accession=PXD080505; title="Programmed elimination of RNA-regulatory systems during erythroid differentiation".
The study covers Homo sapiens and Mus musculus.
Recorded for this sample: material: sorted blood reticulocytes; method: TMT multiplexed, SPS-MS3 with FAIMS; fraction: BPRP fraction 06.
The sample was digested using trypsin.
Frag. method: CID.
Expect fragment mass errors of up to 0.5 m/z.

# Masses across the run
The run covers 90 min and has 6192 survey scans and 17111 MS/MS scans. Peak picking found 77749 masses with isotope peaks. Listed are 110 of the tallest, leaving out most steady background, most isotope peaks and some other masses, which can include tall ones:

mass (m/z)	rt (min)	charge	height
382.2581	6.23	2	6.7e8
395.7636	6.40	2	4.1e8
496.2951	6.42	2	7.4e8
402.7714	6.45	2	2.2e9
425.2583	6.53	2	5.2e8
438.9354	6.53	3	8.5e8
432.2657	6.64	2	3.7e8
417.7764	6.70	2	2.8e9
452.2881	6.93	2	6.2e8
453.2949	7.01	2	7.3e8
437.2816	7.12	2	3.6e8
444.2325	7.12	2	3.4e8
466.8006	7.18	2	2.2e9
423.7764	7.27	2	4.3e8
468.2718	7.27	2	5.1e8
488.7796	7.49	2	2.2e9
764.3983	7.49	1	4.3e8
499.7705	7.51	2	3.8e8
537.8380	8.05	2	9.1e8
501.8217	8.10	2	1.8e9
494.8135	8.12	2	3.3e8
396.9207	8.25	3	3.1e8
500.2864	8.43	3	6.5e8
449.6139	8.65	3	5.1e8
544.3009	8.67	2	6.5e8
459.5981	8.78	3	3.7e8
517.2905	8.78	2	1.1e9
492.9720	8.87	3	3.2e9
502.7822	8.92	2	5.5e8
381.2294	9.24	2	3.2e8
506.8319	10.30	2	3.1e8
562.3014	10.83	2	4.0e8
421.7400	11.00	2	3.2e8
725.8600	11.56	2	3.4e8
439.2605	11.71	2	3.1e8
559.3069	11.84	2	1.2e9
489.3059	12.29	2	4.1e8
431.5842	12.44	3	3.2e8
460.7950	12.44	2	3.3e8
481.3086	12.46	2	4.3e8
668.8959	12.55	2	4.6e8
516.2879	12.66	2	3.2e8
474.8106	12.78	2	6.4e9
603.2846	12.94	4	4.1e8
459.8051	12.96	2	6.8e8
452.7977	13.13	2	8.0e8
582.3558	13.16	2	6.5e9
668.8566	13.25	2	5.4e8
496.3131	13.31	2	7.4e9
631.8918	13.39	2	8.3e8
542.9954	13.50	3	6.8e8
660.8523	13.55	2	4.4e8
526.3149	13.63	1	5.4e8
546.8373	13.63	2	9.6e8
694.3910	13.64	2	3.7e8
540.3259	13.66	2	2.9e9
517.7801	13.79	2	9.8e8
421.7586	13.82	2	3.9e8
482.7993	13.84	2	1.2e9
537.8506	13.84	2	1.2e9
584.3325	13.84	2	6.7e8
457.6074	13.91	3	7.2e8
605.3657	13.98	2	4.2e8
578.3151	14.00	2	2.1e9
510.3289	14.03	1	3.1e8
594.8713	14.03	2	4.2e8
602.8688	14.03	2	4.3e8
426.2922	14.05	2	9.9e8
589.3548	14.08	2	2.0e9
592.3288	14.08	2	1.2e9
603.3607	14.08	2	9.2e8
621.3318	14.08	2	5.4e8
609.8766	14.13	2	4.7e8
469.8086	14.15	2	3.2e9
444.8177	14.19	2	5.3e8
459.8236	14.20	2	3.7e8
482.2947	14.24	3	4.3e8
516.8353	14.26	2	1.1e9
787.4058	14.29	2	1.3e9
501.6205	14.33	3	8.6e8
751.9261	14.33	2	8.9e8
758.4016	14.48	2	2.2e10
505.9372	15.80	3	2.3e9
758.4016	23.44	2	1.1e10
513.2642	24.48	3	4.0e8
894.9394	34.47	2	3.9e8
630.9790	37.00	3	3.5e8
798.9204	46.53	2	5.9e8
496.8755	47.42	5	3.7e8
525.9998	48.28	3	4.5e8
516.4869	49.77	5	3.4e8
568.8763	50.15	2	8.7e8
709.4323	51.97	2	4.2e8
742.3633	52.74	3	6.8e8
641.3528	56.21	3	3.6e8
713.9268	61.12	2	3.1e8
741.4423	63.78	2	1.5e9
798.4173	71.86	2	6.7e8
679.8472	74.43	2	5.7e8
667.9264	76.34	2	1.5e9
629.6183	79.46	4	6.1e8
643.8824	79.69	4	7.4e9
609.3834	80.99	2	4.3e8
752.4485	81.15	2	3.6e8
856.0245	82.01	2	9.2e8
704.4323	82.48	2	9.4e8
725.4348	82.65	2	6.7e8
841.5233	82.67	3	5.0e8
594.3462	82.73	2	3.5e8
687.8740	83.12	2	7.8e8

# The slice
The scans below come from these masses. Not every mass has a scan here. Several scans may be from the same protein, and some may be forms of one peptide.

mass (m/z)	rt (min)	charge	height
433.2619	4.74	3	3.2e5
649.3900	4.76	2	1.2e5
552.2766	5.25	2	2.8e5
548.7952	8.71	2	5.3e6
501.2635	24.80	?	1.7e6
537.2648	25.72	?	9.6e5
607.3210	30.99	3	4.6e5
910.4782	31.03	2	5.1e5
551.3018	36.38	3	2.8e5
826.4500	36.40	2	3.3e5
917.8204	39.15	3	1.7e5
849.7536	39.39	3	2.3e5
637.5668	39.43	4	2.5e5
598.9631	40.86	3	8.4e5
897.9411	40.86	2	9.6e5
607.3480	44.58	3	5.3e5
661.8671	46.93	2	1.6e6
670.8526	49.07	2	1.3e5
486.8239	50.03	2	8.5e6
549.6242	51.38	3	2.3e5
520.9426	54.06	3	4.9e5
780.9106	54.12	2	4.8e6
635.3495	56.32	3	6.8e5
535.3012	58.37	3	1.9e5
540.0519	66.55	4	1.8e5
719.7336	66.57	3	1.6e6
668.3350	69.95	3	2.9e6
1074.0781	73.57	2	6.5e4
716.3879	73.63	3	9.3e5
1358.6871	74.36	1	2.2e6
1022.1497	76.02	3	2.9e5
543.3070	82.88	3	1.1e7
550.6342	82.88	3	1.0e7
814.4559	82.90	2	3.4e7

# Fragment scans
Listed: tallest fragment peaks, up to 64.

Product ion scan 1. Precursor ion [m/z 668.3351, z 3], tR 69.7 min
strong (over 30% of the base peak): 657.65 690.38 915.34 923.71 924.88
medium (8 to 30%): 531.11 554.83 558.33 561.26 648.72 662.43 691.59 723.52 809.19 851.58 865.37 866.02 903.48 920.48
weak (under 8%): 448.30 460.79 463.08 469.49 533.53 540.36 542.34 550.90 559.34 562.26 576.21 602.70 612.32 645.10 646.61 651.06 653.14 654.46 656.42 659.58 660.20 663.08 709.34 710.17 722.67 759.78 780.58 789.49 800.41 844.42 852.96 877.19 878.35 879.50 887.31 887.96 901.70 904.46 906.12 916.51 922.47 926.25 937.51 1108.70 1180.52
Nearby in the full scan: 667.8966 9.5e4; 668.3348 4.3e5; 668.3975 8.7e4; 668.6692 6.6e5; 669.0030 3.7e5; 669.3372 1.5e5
Candidate: (+229.16)-SMLEVNYPMENGIVR plus a sodium ion in place of a proton (+21.982 Da), site not determined (very likely)
Source protein: Actin-related protein 2 (Actr2, P61161)
Peak assignments: 558.33 (y5+) | 709.34 (y6+ +E(+21.98)) | 937.51 (y8+ +PM) | 550.90 (y9++ +Y) | 657.65 (y11++ +VN) | 448.30 (b2+ +(+229.16)-SM) | 561.26 (b3+ +L) | 690.38 (b4+ +E) | 789.49 (b5+ +V) | 903.48 (b6+ +N) | 723.52 (b10++) | 809.19 (b12++ +NG) | 865.37 (b13++ +I) | 915.34 (b14++ +V) | 540.36 (y5-H2O+) | 920.48 (y8-NH3+) | 648.72 (y11-H2O++ or y11-NH3++) | 559.34 (y5+ isotope) | 562.26 (b3+ isotope) | 904.46 (b6+ isotope)

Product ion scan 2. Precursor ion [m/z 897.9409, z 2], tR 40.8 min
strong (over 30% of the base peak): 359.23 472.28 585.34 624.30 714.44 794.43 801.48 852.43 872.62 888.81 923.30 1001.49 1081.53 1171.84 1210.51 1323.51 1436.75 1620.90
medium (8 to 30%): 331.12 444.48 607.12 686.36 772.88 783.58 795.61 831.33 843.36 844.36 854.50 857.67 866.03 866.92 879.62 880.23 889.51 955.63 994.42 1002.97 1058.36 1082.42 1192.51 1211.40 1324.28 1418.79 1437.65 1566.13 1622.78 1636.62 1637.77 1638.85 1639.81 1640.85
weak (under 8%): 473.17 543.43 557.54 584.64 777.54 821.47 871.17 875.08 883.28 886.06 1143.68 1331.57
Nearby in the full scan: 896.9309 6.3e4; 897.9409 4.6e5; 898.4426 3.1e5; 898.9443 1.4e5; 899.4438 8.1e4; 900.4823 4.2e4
Candidate: (+229.16)-ELIESAEGIC(+57.02)SSDR (near certain)
Source protein: E3 ubiquitin-protein ligase RNF213 (Rnf213, E9Q555)
Peak assignments: 624.30 (y5+) | 794.43 (y7+ +GI) | 923.30 (y8+ +E) | 994.42 (y9+ +A) | 1081.53 (y10+ +S) | 1210.51 (y11+ +E) | 1323.51 (y12+ +I) | 1436.75 (y13+ +L) | 359.23 (b1+ +(+229.16)-E) | 472.28 (b2+ +L) | 585.34 (b3+ +I) | 714.44 (b4+ +E) | 801.48 (b5+ +S) | 872.62 (b6+ +A) | 1001.49 (b7+ +E) | 1058.36 (b8+ +G) | 1171.84 (b9+ +I) | 1331.57 (b10+ +C(+57.02)) | 1418.79 (b11+ +S) | 1620.90 (b13+ +SD) | 607.12 (y5-NH3+) | 777.54 (y7-NH3+) | 1192.51 (y11-H2O+) | 783.58 (b5-H2O+) | 854.50 (b6-H2O+) | 331.12 (a1+) | 444.48 (a2+) | 557.54 (a3+) | 686.36 (a4+) | 1143.68 (a9+) | 888.81 (precursor-H2O++) | 473.17 (b2+ isotope) | 795.61 (y7+ isotope) | 1082.42 (y10+ isotope) | 1211.40 (y11+ isotope) | 1437.65 (y13+ isotope)

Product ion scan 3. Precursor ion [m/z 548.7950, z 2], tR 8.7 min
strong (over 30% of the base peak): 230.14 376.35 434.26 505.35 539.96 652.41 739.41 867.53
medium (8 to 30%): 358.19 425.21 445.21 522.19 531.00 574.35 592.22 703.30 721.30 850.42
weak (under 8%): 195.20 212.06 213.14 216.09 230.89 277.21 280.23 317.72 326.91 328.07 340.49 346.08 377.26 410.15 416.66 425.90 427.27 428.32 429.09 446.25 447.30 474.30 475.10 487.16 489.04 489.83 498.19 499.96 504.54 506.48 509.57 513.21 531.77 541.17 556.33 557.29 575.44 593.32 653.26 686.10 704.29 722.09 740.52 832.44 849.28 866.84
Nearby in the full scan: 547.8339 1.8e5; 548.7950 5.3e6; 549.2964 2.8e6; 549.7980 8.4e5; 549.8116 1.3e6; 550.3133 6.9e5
Candidate: TQQSFEK(+229.16) (near certain)
Source protein: Ubiquitin-associated protein 2-like (Ubap2l, Q80X50)
Peak assignments: 376.35 (y1+ +K(+229.16)) | 505.35 (y2+ +E) | 652.41 (y3+ +F) | 739.41 (y4+ +S) | 867.53 (y5+ +Q) | 434.26 (y5++) | 498.19 (y6++ +Q) | 230.14 (b2+ +TQ) | 358.19 (b3+ +Q) | 445.21 (b4+ +S) | 592.22 (b5+ +F) | 721.30 (b6+ +E) | 850.42 (y5-NH3+) | 425.21 (y5-H2O++) | 212.06 (b2-H2O+) | 427.27 (b4-H2O+) | 574.35 (b5-H2O+) | 703.30 (b6-H2O+) | 539.96 (precursor-H2O++) | 377.26 (y1+ isotope) | 446.25 (b4+ isotope) | 506.48 (y2+ isotope) | 575.44 (b5-H2O+ isotope) | 593.32 (b5+ isotope) | 653.26 (y3+ isotope) | 740.52 (y4+ isotope)

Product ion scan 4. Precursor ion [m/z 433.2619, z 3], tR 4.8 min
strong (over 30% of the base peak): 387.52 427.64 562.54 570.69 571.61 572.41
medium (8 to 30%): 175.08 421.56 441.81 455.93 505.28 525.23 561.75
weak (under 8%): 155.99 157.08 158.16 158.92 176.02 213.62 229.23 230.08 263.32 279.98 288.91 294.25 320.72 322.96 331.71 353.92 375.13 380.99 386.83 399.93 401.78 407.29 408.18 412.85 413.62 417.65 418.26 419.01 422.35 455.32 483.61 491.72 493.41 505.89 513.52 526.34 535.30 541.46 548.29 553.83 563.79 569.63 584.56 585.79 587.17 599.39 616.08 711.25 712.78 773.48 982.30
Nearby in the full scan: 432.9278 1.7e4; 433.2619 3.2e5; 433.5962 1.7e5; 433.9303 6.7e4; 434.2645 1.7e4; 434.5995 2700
Candidate: (+229.16)-K(+229.16)GEHVNR (very likely)
Source protein: E3 ubiquitin-protein ligase RNF213 (Rnf213, E9Q555)
Peak assignments: 175.08 (y1+ +R) | 525.23 (y4+ +HVN) | 711.25 (y6+ +GE) | 294.25 (b1++ +(+229.16)-K(+229.16)) | 387.52 (b3++ +GE) | 455.93 (b4++ +H) | 505.28 (b5++ +V) | 562.54 (b6++ +N) | 158.16 (y1-NH3+) | 427.64 (precursor-H2O+++) | 526.34 (y4+ isotope)

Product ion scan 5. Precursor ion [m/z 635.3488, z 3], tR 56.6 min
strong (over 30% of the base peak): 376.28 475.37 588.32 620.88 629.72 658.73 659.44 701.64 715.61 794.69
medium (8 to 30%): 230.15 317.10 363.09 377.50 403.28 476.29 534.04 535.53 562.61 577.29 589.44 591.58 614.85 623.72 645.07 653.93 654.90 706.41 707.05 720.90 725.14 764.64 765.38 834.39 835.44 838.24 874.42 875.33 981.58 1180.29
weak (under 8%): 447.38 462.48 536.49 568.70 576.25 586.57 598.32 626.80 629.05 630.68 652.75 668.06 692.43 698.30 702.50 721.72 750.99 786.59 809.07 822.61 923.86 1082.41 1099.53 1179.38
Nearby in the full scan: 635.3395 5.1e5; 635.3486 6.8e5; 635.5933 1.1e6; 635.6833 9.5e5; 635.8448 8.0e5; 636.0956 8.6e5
Candidate: (+229.16)-SPYQEFTD(-18.01)HLVK(+229.16) (likely) or (+229.16)-SPYQEFT(-18.01)DHLVK(+229.16) (long shot)
Positional isomers that this scan does not fully resolve.
Source protein: Small ribosomal subunit protein uS5 (Rps2, P25444)
Peak assignments, taking the likeliest candidate: 376.28 (y1+ +K(+229.16)) | 475.37 (y2+ +V) | 588.32 (y3+ +L) | 822.61 (y5+ +D(-18.01)H) | 462.48 (y6++ +T) | 794.69 (y11++) | 317.10 (b1+ +(+229.16)-S) | 577.29 (b3+ +PY) | 834.39 (b5+ +QE) | 981.58 (b6+ +F) | 1082.41 (b7+ +T) | 658.73 (b9++ +D(-18.01)H) | 715.61 (b10++ +L) | 765.38 (b11++ +V) | 706.41 (b10-H2O++) | 476.29 (y2+ isotope) | 589.44 (y3+ isotope) | 835.44 (b5+ isotope)

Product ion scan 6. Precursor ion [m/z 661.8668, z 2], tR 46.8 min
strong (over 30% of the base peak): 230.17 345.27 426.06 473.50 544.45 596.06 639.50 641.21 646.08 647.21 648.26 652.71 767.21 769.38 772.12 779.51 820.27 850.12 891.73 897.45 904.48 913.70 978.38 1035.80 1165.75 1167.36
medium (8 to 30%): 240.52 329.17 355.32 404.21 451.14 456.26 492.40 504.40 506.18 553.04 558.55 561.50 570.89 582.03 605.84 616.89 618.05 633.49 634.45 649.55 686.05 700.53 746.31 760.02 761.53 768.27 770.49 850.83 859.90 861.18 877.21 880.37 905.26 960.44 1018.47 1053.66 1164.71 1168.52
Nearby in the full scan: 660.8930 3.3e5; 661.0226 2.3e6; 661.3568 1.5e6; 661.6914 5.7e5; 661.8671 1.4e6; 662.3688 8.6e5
Candidate: (+229.16)-DSFSLAQGLR (near certain)
Source protein: 2'-5'-oligoadenylate synthase 3 (Oas3, Q8VI93)
Peak assignments: 473.50 (y4+) | 544.45 (y5+ +A) | 891.73 (y8+ +FSL) | 779.51 (b5+) | 1035.80 (b8+ +AQG) | 456.26 (y4-NH3+) | 561.50 (b3-H2O+) | 761.53 (b5-H2O+) | 1018.47 (b8-NH3+) | 404.21 (a2+) | 345.27 (y3+ or b1+) | 978.38 (y9+ or b7+) | 652.71 (precursor-H2O++)

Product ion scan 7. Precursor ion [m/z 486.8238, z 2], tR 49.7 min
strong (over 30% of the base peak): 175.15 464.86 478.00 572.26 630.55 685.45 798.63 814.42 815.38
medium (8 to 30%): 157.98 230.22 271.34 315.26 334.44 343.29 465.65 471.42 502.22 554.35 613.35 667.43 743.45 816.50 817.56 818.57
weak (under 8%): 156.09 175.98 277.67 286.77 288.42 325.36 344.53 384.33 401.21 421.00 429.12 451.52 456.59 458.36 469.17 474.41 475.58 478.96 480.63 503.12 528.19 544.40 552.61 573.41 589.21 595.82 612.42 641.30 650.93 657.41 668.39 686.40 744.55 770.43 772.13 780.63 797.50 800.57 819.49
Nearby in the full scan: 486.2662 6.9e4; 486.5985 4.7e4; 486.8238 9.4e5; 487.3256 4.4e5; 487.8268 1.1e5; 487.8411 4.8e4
Candidate: (+229.16)-LGATLLR (toss-up) or (+229.16)-IGATILR (toss-up)
Leucine and isoleucine cannot be told apart here.
Source protein: Fidgetin-like protein 2 (Fignl2, J3QK54) (or a close relative)
Peak assignments, taking the likeliest candidate: 175.15 (y1+ +R) | 288.42 (y2+ +L) | 401.21 (y3+ +L) | 502.22 (y4+ +T) | 630.55 (y6+ +GA) | 343.29 (b1+ +(+229.16)-L) | 471.42 (b3+ +GA) | 572.26 (b4+ +T) | 685.45 (b5+ +L) | 798.63 (b6+ +L) | 157.98 (y1-NH3+) | 271.34 (y2-NH3+) | 384.33 (y3-NH3+) | 612.42 (y6-H2O+) | 613.35 (y6-NH3+) | 554.35 (b4-H2O+) | 667.43 (b5-H2O+) | 780.63 (b6-H2O+) | 315.26 (a1+) | 544.40 (a4+) | 478.00 (precursor-H2O++) | 503.12 (y4+ isotope) | 668.39 (b5-H2O+ isotope) | 686.40 (b5+ isotope)

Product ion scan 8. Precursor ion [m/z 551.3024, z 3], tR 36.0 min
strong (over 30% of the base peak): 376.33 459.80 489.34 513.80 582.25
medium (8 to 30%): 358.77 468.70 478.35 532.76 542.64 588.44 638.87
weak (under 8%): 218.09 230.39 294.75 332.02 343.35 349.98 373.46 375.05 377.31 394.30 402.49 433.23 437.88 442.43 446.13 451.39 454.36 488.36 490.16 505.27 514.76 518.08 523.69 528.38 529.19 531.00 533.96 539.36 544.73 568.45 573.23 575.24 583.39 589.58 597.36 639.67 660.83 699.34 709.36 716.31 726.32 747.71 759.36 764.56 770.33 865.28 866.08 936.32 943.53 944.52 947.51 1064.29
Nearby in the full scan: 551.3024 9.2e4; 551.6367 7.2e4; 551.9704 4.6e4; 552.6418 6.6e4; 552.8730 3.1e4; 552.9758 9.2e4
Candidate: (+229.16)-MC(+57.02)DQTAQVLK(+229.16) (near certain)
Source protein: E3 ubiquitin-protein ligase RNF213 (Rnf213, E9Q555)
Peak assignments: 376.33 (y1+ +K(+229.16)) | 489.34 (y2+ +L) | 588.44 (y3+ +V) | 716.31 (y4+ +Q) | 358.77 (y4++) | 394.30 (y5++ +A) | 865.28 (b5+) | 433.23 (b5++) | 936.32 (b6+ +A) | 468.70 (b6++) | 1064.29 (b7+ +Q) | 532.76 (b7++) | 582.25 (b8++ +V) | 638.87 (b9++ +L) | 459.80 (b6-H2O++) | 377.31 (y1+ isotope) | 490.16 (y2+ isotope) | 589.58 (y3+ isotope) | 866.08 (b5+ isotope)

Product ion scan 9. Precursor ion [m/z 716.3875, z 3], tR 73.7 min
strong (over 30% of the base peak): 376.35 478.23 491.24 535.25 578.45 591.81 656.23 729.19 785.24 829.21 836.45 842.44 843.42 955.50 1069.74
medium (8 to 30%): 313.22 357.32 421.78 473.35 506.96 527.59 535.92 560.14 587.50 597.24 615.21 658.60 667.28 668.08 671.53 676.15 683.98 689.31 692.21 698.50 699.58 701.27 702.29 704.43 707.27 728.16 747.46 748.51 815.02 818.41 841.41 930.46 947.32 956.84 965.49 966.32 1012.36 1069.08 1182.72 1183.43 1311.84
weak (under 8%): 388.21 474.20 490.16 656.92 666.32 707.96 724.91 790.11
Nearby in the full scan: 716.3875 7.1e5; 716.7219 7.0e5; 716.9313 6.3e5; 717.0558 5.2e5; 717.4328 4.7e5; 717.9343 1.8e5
Candidate: (+229.16)-EGEIAILGGIEEESDK(+229.16) (near certain)
Source protein: Cytokine receptor-like factor 3 (Crlf3, Q9Z2L7)
Peak assignments: 376.35 (y1+ +K(+229.16)) | 491.24 (y2+ +D) | 578.45 (y3+ +S) | 707.27 (y4+ +E) | 836.45 (y5+ +E) | 965.49 (y6+ +E) | 597.24 (y9++ +GGI) | 729.19 (b5+) | 842.44 (b6+ +I) | 955.50 (b7+ +L) | 506.96 (b8++ +G) | 1069.74 (b9+ +G) | 535.25 (b9++) | 1182.72 (b10+ +I) | 591.81 (b10++) | 1311.84 (b11+ +E) | 656.23 (b11++) | 785.24 (b13++ +EE) | 829.21 (b14++ +S) | 473.35 (y2-H2O+) | 689.31 (y4-H2O+) | 818.41 (y5-H2O+) | 388.21 (a2+) | 474.20 (y2-H2O+ isotope) | 843.42 (b6+ isotope) | 966.32 (y6+ isotope)

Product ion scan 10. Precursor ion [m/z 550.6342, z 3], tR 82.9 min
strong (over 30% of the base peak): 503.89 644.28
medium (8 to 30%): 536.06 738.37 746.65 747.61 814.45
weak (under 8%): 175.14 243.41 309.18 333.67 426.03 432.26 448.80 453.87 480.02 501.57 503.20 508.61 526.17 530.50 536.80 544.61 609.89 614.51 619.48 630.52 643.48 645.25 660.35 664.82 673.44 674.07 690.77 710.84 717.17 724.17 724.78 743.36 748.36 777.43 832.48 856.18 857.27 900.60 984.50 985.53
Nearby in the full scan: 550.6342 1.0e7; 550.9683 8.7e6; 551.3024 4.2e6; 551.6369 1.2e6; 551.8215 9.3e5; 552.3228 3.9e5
Candidate: unknown

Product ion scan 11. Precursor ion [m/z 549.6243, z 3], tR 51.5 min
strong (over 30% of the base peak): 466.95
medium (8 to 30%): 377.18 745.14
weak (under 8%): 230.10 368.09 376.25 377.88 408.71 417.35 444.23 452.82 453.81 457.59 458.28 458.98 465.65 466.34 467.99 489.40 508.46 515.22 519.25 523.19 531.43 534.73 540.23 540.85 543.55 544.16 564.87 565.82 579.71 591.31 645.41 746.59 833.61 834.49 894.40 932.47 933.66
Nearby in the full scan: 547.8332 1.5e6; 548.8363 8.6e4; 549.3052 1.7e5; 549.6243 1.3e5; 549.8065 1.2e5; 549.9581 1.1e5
Candidate: not identified

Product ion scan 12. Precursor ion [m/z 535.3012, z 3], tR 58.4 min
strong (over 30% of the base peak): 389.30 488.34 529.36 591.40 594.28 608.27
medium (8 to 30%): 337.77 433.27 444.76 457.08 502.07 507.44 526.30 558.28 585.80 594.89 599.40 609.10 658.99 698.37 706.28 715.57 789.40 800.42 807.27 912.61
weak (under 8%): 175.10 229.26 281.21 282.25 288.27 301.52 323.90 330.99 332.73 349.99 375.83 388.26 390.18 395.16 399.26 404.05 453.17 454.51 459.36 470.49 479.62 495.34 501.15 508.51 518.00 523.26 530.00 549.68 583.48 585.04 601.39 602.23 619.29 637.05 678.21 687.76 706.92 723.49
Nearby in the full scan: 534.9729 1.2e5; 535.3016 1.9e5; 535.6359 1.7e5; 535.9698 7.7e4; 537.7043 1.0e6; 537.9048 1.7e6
Candidate: (+229.16)-TPYTDVN(-17.03)IVTIR (likely)
Source protein: Isocitrate dehydrogenase [NAD] subunit alpha, mitochondrial (Idh3a, Q9D6R2), if the peptide is right
Peak assignments: 175.10 (y1+ +R) | 288.27 (y2+ +I) | 389.30 (y3+ +T) | 488.34 (y4+ +V) | 601.39 (y5+ +I) | 698.37 (y6+ +N(-17.03)) | 349.99 (y6++) | 399.26 (y7++ +V) | 912.61 (y8+ +D) | 457.08 (y8++) | 507.44 (y9++ +T) | 591.40 (b3+ +(+229.16)-TPY) | 807.27 (b5+ +TD) | 608.27 (b9++) | 658.99 (b10++ +T) | 715.57 (b11++ +I) | 583.48 (y5-H2O+) | 789.40 (b5-H2O+) | 444.76 (b6-H2O++) | 599.40 (b9-H2O++) | 529.36 (precursor-H2O+++) | 390.18 (y3+ isotope)

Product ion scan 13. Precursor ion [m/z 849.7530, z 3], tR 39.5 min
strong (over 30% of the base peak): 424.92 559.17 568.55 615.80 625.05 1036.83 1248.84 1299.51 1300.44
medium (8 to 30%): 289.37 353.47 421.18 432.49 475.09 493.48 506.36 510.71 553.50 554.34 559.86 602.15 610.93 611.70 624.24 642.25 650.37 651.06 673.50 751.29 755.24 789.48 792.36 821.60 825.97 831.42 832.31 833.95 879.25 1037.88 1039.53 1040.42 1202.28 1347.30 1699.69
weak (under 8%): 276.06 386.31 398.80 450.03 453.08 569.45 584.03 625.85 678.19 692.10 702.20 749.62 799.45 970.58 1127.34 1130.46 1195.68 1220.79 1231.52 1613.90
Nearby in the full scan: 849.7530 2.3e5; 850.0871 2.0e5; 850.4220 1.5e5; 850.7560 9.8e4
Candidate: (+229.16)-RHPLDSISLPYC(+57.02)STSEGENR (near certain)
Source protein: Kinetochore-associated protein 1 (Kntc1, Q8C3Y4)
Peak assignments: 289.37 (y2+ +NR) | 475.09 (y4+ +GE) | 792.36 (y7+ +TSE) | 879.25 (y8+ +S) | 1039.53 (y9+ +C(+57.02)) | 1202.28 (y10+ +Y) | 1299.51 (y11+ +P) | 650.37 (y11++) | 1699.69 (y15+) | 386.31 (b1+ +(+229.16)-R) | 424.92 (b5++) | 568.55 (b8++ +SIS) | 1248.84 (b9+ +L) | 625.05 (b9++) | 673.50 (b10++ +P) | 755.24 (b11++ +Y) | 1036.83 (b16++) | 1130.46 (b18++ +GE) | 506.36 (b2-NH3+) | 831.42 (b5-NH3+) | 1231.52 (b9-NH3+) | 825.97 (b12-H2O++) | 1220.79 (a9+) | 602.15 (y10++ or b3-H2O+) | 1040.42 (y9+ isotope) | 1300.44 (y11+ isotope)

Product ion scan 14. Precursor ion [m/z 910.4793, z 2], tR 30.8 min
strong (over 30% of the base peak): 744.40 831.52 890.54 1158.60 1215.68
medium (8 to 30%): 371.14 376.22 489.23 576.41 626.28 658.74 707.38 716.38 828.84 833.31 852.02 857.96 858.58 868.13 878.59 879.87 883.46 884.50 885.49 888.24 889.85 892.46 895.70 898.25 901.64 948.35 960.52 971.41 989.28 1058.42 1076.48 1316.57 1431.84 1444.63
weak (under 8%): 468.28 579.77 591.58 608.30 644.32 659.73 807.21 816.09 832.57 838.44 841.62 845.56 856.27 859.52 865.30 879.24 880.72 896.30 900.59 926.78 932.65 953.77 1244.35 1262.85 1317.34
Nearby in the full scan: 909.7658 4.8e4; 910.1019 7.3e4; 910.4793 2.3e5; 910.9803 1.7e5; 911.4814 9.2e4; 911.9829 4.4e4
Candidate: STSIDTGPTESPASLK(+229.16) (near certain)
Source protein: Intersectin-1 (Itsn1, Q9Z0R4)
Peak assignments: 376.22 (y1+ +K(+229.16)) | 489.23 (y2+ +L) | 576.41 (y3+ +S) | 744.40 (y5+ +PA) | 831.52 (y6+ +S) | 960.52 (y7+ +E) | 1158.60 (y9+ +PT) | 579.77 (y9++) | 1215.68 (y10+ +G) | 608.30 (y10++) | 1316.57 (y11+ +T) | 658.74 (y11++) | 1431.84 (y12+ +D) | 716.38 (y12++) | 989.28 (b10+) | 1076.48 (b11+ +S) | 1444.63 (b15+) | 707.38 (y12-H2O++) | 857.96 (y15-H2O++) | 371.14 (b4-H2O+) | 644.32 (b7-H2O+) | 971.41 (b10-H2O+) | 1058.42 (b11-H2O+) | 901.64 (precursor-H2O++) | 832.57 (y6+ isotope)

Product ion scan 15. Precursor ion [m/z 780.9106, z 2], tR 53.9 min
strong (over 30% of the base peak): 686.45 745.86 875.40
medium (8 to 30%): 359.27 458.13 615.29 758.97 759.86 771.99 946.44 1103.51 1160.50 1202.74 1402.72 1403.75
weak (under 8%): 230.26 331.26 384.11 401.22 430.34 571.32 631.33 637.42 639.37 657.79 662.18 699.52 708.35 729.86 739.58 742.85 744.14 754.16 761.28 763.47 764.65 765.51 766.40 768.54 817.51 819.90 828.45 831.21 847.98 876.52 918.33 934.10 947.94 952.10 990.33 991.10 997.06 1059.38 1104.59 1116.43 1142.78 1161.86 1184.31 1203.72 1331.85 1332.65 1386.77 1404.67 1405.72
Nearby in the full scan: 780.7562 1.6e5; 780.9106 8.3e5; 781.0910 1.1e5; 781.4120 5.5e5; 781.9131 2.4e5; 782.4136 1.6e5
Candidate: (+229.16)-EVIDMELTPER (near certain)
Source protein: E3 ubiquitin-protein ligase RNF213 (Rnf213, E9Q555)
Peak assignments: 401.22 (y3+ +PER) | 615.29 (y5+ +LT) | 875.40 (y7+ +ME) | 990.33 (y8+ +D) | 1103.51 (y9+ +I) | 1202.74 (y10+ +V) | 359.27 (b1+ +(+229.16)-E) | 458.13 (b2+ +V) | 571.32 (b3+ +I) | 686.45 (b4+ +D) | 817.51 (b5+ +M) | 946.44 (b6+ +E) | 1059.38 (b7+ +L) | 1160.50 (b8+ +T) | 1386.77 (b10+ +PE) | 384.11 (y3-NH3+) | 331.26 (a1+) | 430.34 (a2+) | 771.99 (precursor-H2O++) | 876.52 (y7+ isotope) | 1104.59 (y9+ isotope) | 1203.72 (y10+ isotope)

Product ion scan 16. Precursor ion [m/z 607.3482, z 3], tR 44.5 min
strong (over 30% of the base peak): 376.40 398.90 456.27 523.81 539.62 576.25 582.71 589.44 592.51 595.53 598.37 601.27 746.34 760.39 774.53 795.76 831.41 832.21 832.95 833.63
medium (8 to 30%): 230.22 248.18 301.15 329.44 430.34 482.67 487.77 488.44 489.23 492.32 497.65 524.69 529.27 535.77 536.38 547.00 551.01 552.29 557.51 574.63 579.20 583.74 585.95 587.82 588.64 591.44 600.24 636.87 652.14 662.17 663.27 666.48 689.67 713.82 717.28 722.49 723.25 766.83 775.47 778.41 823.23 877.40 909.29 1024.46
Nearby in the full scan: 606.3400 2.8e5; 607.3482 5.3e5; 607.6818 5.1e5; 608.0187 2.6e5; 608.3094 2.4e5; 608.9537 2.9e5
Candidate: (+229.16)-VLSHQDDTALLK(+229.16) with a sodium ion in place of a proton (+21.982 Da); the site is not settled (very likely)
Source protein: Cullin-5 (Cul5, Q9D5V5)
Peak assignments: 376.40 (y1+ +K(+229.16)) | 489.23 (y2+ +L) | 774.53 (y5+ +TAL) | 456.27 (y6++ +D(+21.98)) | 746.34 (y11++) | 329.44 (b1+ +(+229.16)-V) | 529.27 (b3+ +LS) | 523.81 (b7++) | 574.63 (b8++ +T) | 723.25 (b11++ +ALL) | 666.48 (b4+ or b10++) | 775.47 (y5+ isotope)

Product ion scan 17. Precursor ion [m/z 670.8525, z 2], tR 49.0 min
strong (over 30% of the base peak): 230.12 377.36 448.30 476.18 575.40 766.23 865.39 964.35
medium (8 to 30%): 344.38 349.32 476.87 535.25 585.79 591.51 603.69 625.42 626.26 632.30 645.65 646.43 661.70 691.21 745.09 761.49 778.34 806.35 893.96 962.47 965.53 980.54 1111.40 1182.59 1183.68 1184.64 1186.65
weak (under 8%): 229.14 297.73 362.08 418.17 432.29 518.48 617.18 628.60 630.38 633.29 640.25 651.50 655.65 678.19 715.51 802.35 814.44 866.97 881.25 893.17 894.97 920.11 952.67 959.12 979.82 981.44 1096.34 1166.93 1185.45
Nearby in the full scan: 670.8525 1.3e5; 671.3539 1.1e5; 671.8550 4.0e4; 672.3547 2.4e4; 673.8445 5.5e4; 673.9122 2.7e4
Candidate: (+229.16)-FVVAC(+57.02)SSWR (near certain)
Source protein: Peroxisomal carnitine O-octanoyltransferase (Crot, Q9DC50)
Peak assignments: 535.25 (y4+) | 766.23 (y6+ +AC(+57.02)) | 865.39 (y7+ +V) | 964.35 (y8+ +V) | 377.36 (b1+ +(+229.16)-F) | 476.18 (b2+ +V) | 575.40 (b3+ +V) | 646.43 (b4+ +A) | 806.35 (b5+ +C(+57.02)) | 980.54 (b7+ +SS) | 678.19 (y5-NH3+) | 628.60 (b4-H2O+) | 962.47 (b7-H2O+) | 349.32 (a1+) | 448.30 (y3+ or a2+) | 661.70 (precursor-H2O++) | 965.53 (y8+ isotope) | 981.44 (b7+ isotope)

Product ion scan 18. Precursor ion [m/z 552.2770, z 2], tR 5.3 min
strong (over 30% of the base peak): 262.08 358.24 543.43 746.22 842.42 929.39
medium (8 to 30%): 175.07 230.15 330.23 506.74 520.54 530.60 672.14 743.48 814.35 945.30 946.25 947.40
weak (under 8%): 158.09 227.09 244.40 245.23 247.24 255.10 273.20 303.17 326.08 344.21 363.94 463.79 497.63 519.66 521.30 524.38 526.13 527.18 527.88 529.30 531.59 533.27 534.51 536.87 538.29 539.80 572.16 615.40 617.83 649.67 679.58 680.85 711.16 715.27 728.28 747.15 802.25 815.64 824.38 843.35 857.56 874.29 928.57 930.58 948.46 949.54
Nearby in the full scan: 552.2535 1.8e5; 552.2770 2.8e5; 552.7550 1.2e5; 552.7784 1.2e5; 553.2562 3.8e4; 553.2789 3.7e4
Candidate: (+229.16)-QPC(+57.02)GAADR (near certain)
Source protein: Aminopeptidase B (Rnpep, Q8VCT3)
Peak assignments: 175.07 (y1+ +R) | 746.22 (y7+) | 358.24 (b1+ +(+229.16)-Q) | 615.40 (b3+ +PC(+57.02)) | 672.14 (b4+ +G) | 743.48 (b5+ +A) | 814.35 (b6+ +A) | 929.39 (b7+ +D) | 158.09 (y1-NH3+) | 344.21 (y3-NH3+) | 728.28 (y7-H2O+) | 330.23 (a1+) | 543.43 (precursor-H2O++) | 747.15 (y7+ isotope) | 930.58 (b7+ isotope)

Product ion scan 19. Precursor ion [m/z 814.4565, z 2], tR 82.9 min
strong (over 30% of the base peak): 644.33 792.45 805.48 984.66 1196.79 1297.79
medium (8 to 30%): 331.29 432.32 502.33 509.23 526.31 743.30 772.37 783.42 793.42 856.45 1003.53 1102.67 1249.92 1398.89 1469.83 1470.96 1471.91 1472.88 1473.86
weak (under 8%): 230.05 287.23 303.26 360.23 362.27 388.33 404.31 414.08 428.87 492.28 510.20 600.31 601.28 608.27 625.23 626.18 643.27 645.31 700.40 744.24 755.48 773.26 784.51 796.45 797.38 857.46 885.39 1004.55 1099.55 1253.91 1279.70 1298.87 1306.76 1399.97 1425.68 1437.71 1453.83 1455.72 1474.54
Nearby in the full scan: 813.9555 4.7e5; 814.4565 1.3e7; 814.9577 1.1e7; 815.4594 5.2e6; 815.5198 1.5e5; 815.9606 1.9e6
Candidate: (+229.16)-TTPDVIFVFGFR (near certain)
Source protein: Small ribosomal subunit protein eS24 (Rps24, P62849)
Peak assignments: 526.31 (y4+) | 625.23 (y5+ +V) | 772.37 (y6+ +F) | 885.39 (y7+ +I) | 984.66 (y8+ +V) | 1099.55 (y9+ +D) | 1196.79 (y10+ +P) | 1297.79 (y11+ +T) | 331.29 (b1+ +(+229.16)-T) | 432.32 (b2+ +T) | 644.33 (b4+ +PD) | 743.30 (b5+ +V) | 856.45 (b6+ +I) | 1003.53 (b7+ +F) | 1102.67 (b8+ +V) | 1249.92 (b9+ +F) | 1306.76 (b10+ +G) | 1453.83 (b11+ +F) | 362.27 (y3-NH3+) | 509.23 (y4-NH3+) | 608.27 (y5-NH3+) | 755.48 (y6-NH3+) | 1279.70 (y11-H2O+) | 303.26 (a1+) | 404.31 (a2+) | 805.48 (precursor-H2O++) | 510.20 (y4-NH3+ isotope) | 645.31 (b4+ isotope) | 744.24 (b5+ isotope) | 773.26 (y6+ isotope) | 857.46 (b6+ isotope) | 1004.55 (b7+ isotope) | 1298.87 (y11+ isotope)

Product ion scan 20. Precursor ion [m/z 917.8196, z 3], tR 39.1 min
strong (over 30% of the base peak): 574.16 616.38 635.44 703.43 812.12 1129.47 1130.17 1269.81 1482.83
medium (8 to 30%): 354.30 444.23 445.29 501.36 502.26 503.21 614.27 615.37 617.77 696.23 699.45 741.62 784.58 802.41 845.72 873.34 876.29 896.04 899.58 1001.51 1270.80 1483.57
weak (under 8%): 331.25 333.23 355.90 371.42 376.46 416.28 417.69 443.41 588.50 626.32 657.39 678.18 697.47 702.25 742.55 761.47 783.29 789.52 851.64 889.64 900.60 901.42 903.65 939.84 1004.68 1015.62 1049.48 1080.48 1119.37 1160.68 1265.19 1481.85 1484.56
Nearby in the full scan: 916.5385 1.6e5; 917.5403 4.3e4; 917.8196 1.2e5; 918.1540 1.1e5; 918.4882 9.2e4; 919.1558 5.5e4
Candidate: (+229.16)-GWTEGLQQPQQPPAQSSQPTK(+229.16) (near certain)
Source protein: Specifically androgen-regulated gene protein (Sarg, Q8BI29)
Peak assignments: 702.25 (y4+) | 789.52 (y5+ +S) | 876.29 (y6+ +S) | 1269.81 (y10+) | 635.44 (y10++) | 699.45 (y11++ +Q) | 812.12 (y13++ +PQ) | 939.84 (y15++ +QQ) | 703.43 (b4+) | 873.34 (b6+ +GL) | 1001.51 (b7+ +Q) | 501.36 (b7++) | 1129.47 (b8+ +Q) | 1482.83 (b11+ +PQQ) | 741.62 (b11++) | 626.32 (y10-H2O++) | 445.29 (a2+) | 574.16 (y3+ or b3+) | 1270.80 (y10+ isotope)

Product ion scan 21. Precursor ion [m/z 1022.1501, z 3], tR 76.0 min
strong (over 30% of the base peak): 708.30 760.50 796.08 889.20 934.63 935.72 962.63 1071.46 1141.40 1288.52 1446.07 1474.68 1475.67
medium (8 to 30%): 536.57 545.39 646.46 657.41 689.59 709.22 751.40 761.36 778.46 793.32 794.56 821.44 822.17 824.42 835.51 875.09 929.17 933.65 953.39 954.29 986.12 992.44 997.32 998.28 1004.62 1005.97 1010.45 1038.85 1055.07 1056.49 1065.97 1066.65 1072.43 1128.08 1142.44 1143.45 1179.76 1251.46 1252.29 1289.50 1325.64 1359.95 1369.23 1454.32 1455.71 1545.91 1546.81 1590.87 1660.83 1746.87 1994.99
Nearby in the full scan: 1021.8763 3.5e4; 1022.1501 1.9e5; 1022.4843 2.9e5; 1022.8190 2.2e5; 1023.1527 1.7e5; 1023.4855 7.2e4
Candidate: (+229.16)-VYTDLIHSC(+57.02)SNAGEFSTC(+57.02)FTELQR (near certain)
Source protein: 2'-5'-oligoadenylate synthase 3 (Oas3, Q8VI93)
Peak assignments: 545.39 (y4+) | 646.46 (y5+ +T) | 793.32 (y6+ +F) | 953.39 (y7+ +C(+57.02)) | 1141.40 (y9+ +ST) | 1288.52 (y10+ +F) | 1474.68 (y12+ +GE) | 1746.87 (y15+ +SNA) | 1065.97 (y18++ +HSC(+57.02)) | 708.30 (b4+) | 821.44 (b5+ +L) | 934.63 (b6+ +I) | 1071.46 (b7+ +H) | 536.57 (b7++) | 760.50 (b11++) | 1590.87 (b12+ +A) | 796.08 (b12++) | 824.42 (b13++ +G) | 889.20 (b14++ +E) | 962.63 (b15++ +F) | 1005.97 (b16++ +S) | 1056.49 (b17++ +T) | 1446.07 (b23++) | 709.22 (b4+ isotope) | 935.72 (b6+ isotope) | 1072.43 (b7+ isotope) | 1142.44 (y9+ isotope) | 1289.50 (y10+ isotope) | 1475.67 (y12+ isotope)

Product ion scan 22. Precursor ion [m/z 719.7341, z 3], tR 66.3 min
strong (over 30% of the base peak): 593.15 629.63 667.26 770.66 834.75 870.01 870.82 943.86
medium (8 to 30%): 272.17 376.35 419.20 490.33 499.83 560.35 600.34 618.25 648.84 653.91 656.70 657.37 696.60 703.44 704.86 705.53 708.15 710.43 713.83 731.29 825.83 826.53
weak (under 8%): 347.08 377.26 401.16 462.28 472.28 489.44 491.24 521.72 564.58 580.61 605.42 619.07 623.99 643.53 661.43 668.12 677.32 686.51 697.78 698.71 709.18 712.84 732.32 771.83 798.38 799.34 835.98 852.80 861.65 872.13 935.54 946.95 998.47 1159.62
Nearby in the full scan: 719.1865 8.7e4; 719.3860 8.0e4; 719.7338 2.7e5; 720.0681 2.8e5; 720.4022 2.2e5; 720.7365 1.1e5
Candidate: SALFAQINQGESITHALK(+229.16) (near certain)
Source protein: Adenylyl cyclase-associated protein 1 (Cap1, P40124)
Peak assignments: 376.35 (y1+ +K(+229.16)) | 489.44 (y2+ +L) | 560.35 (y3+ +A) | 798.38 (y5+ +TH) | 998.47 (y7+ +SI) | 499.83 (y7++) | 593.15 (y9++ +GE) | 656.70 (y10++ +Q) | 770.66 (y12++ +IN) | 870.01 (y14++ +AQ) | 943.86 (y15++ +F) | 629.63 (y15+++) | 667.26 (y16+++ +L) | 272.17 (b3+ +SAL) | 419.20 (b4+ +F) | 490.33 (b5+ +A) | 618.25 (b6+ +Q) | 731.29 (b7+ +I) | 1159.62 (b11+) | 704.86 (y11-H2O++) | 401.16 (b4-H2O+) | 600.34 (b6-H2O+) | 703.44 (a7+) | 834.75 (y13++ or b16++) | 491.24 (b5+ isotope) | 619.07 (b6+ isotope) | 732.32 (b7+ isotope)

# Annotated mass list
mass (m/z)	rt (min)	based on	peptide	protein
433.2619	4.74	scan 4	(+229.16)-K(+229.16)GEHVNR	Rnf213
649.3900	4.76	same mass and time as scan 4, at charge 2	(+229.16)-K(+229.16)GEHVNR	Rnf213
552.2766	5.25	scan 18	(+229.16)-QPC(+57.02)GAADR	Rnpep
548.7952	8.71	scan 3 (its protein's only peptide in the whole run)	TQQSFEK(+229.16)	Ubap2l (rests on one peptide)
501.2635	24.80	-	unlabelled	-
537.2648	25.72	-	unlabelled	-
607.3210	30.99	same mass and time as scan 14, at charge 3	STSIDTGPTESPASLK(+229.16)	Itsn1
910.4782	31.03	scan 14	STSIDTGPTESPASLK(+229.16)	Itsn1
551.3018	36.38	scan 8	(+229.16)-MC(+57.02)DQTAQVLK(+229.16)	Rnf213
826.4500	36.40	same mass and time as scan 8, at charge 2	(+229.16)-MC(+57.02)DQTAQVLK(+229.16)	Rnf213
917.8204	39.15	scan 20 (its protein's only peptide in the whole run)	(+229.16)-GWTEGLQQPQQPPAQSSQPTK(+229.16)	Sarg (rests on one peptide)
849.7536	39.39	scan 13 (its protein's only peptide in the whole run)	(+229.16)-RHPLDSISLPYC(+57.02)STSEGENR	Kntc1 (rests on one peptide)
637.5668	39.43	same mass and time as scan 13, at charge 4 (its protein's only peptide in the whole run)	(+229.16)-RHPLDSISLPYC(+57.02)STSEGENR	Kntc1 (rests on one peptide)
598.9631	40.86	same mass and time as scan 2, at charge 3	(+229.16)-ELIESAEGIC(+57.02)SSDR	Rnf213
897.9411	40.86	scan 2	(+229.16)-ELIESAEGIC(+57.02)SSDR	Rnf213
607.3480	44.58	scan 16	(+229.16)-VLSHQDDTALLK(+229.16), carrying a sodium ion in place of a proton (+21.982 Da) at an undetermined site	Cul5
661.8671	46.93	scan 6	(+229.16)-DSFSLAQGLR	Oas3
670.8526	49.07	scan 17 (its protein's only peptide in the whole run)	(+229.16)-FVVAC(+57.02)SSWR	Crot (rests on one peptide)
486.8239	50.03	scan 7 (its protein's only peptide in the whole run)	(+229.16)-LGATLLR (I or L uncertain)	Fignl2 (or a close relative) (rests on one peptide)
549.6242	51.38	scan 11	unlabelled	-
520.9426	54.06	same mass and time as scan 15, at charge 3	(+229.16)-EVIDMELTPER	Rnf213
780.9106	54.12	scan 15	(+229.16)-EVIDMELTPER	Rnf213
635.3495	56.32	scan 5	(+229.16)-SPYQEFTD(-18.01)HLVK(+229.16) (site uncertain)	Rps2
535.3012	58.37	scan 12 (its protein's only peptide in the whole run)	(+229.16)-TPYTDVN(-17.03)IVTIR (uncertain)	Idh3a, if the peptide is right (rests on one peptide)
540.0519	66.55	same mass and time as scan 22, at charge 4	SALFAQINQGESITHALK(+229.16)	Cap1
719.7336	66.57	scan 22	SALFAQINQGESITHALK(+229.16)	Cap1
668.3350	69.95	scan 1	(+229.16)-SMLEVNYPMENGIVR plus a sodium ion in place of a proton (+21.982 Da), site not determined	Actr2
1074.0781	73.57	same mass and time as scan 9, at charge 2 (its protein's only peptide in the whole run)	(+229.16)-EGEIAILGGIEEESDK(+229.16)	Crlf3 (rests on one peptide)
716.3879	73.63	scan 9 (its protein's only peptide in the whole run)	(+229.16)-EGEIAILGGIEEESDK(+229.16)	Crlf3 (rests on one peptide)
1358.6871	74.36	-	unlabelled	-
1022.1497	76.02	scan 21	(+229.16)-VYTDLIHSC(+57.02)SNAGEFSTC(+57.02)FTELQR	Oas3
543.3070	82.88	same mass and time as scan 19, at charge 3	(+229.16)-TTPDVIFVFGFR	Rps24
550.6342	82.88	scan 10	unlabelled	-
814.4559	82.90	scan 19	(+229.16)-TTPDVIFVFGFR	Rps24

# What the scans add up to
- Scans 2, 4, 8 and 15: 4 peptides of E3 ubiquitin-protein ligase RNF213 (Rnf213, E9Q555). These scans cover residues 444-450, 2098-2108, 2870-2883 and 4999-5008 of its 5148 residues.
- Scans 6 and 21: 2 peptides of 2'-5'-oligoadenylate synthase 3 (Oas3, Q8VI93). These scans cover residues 242-251 and 960-983 of its 1138 residues.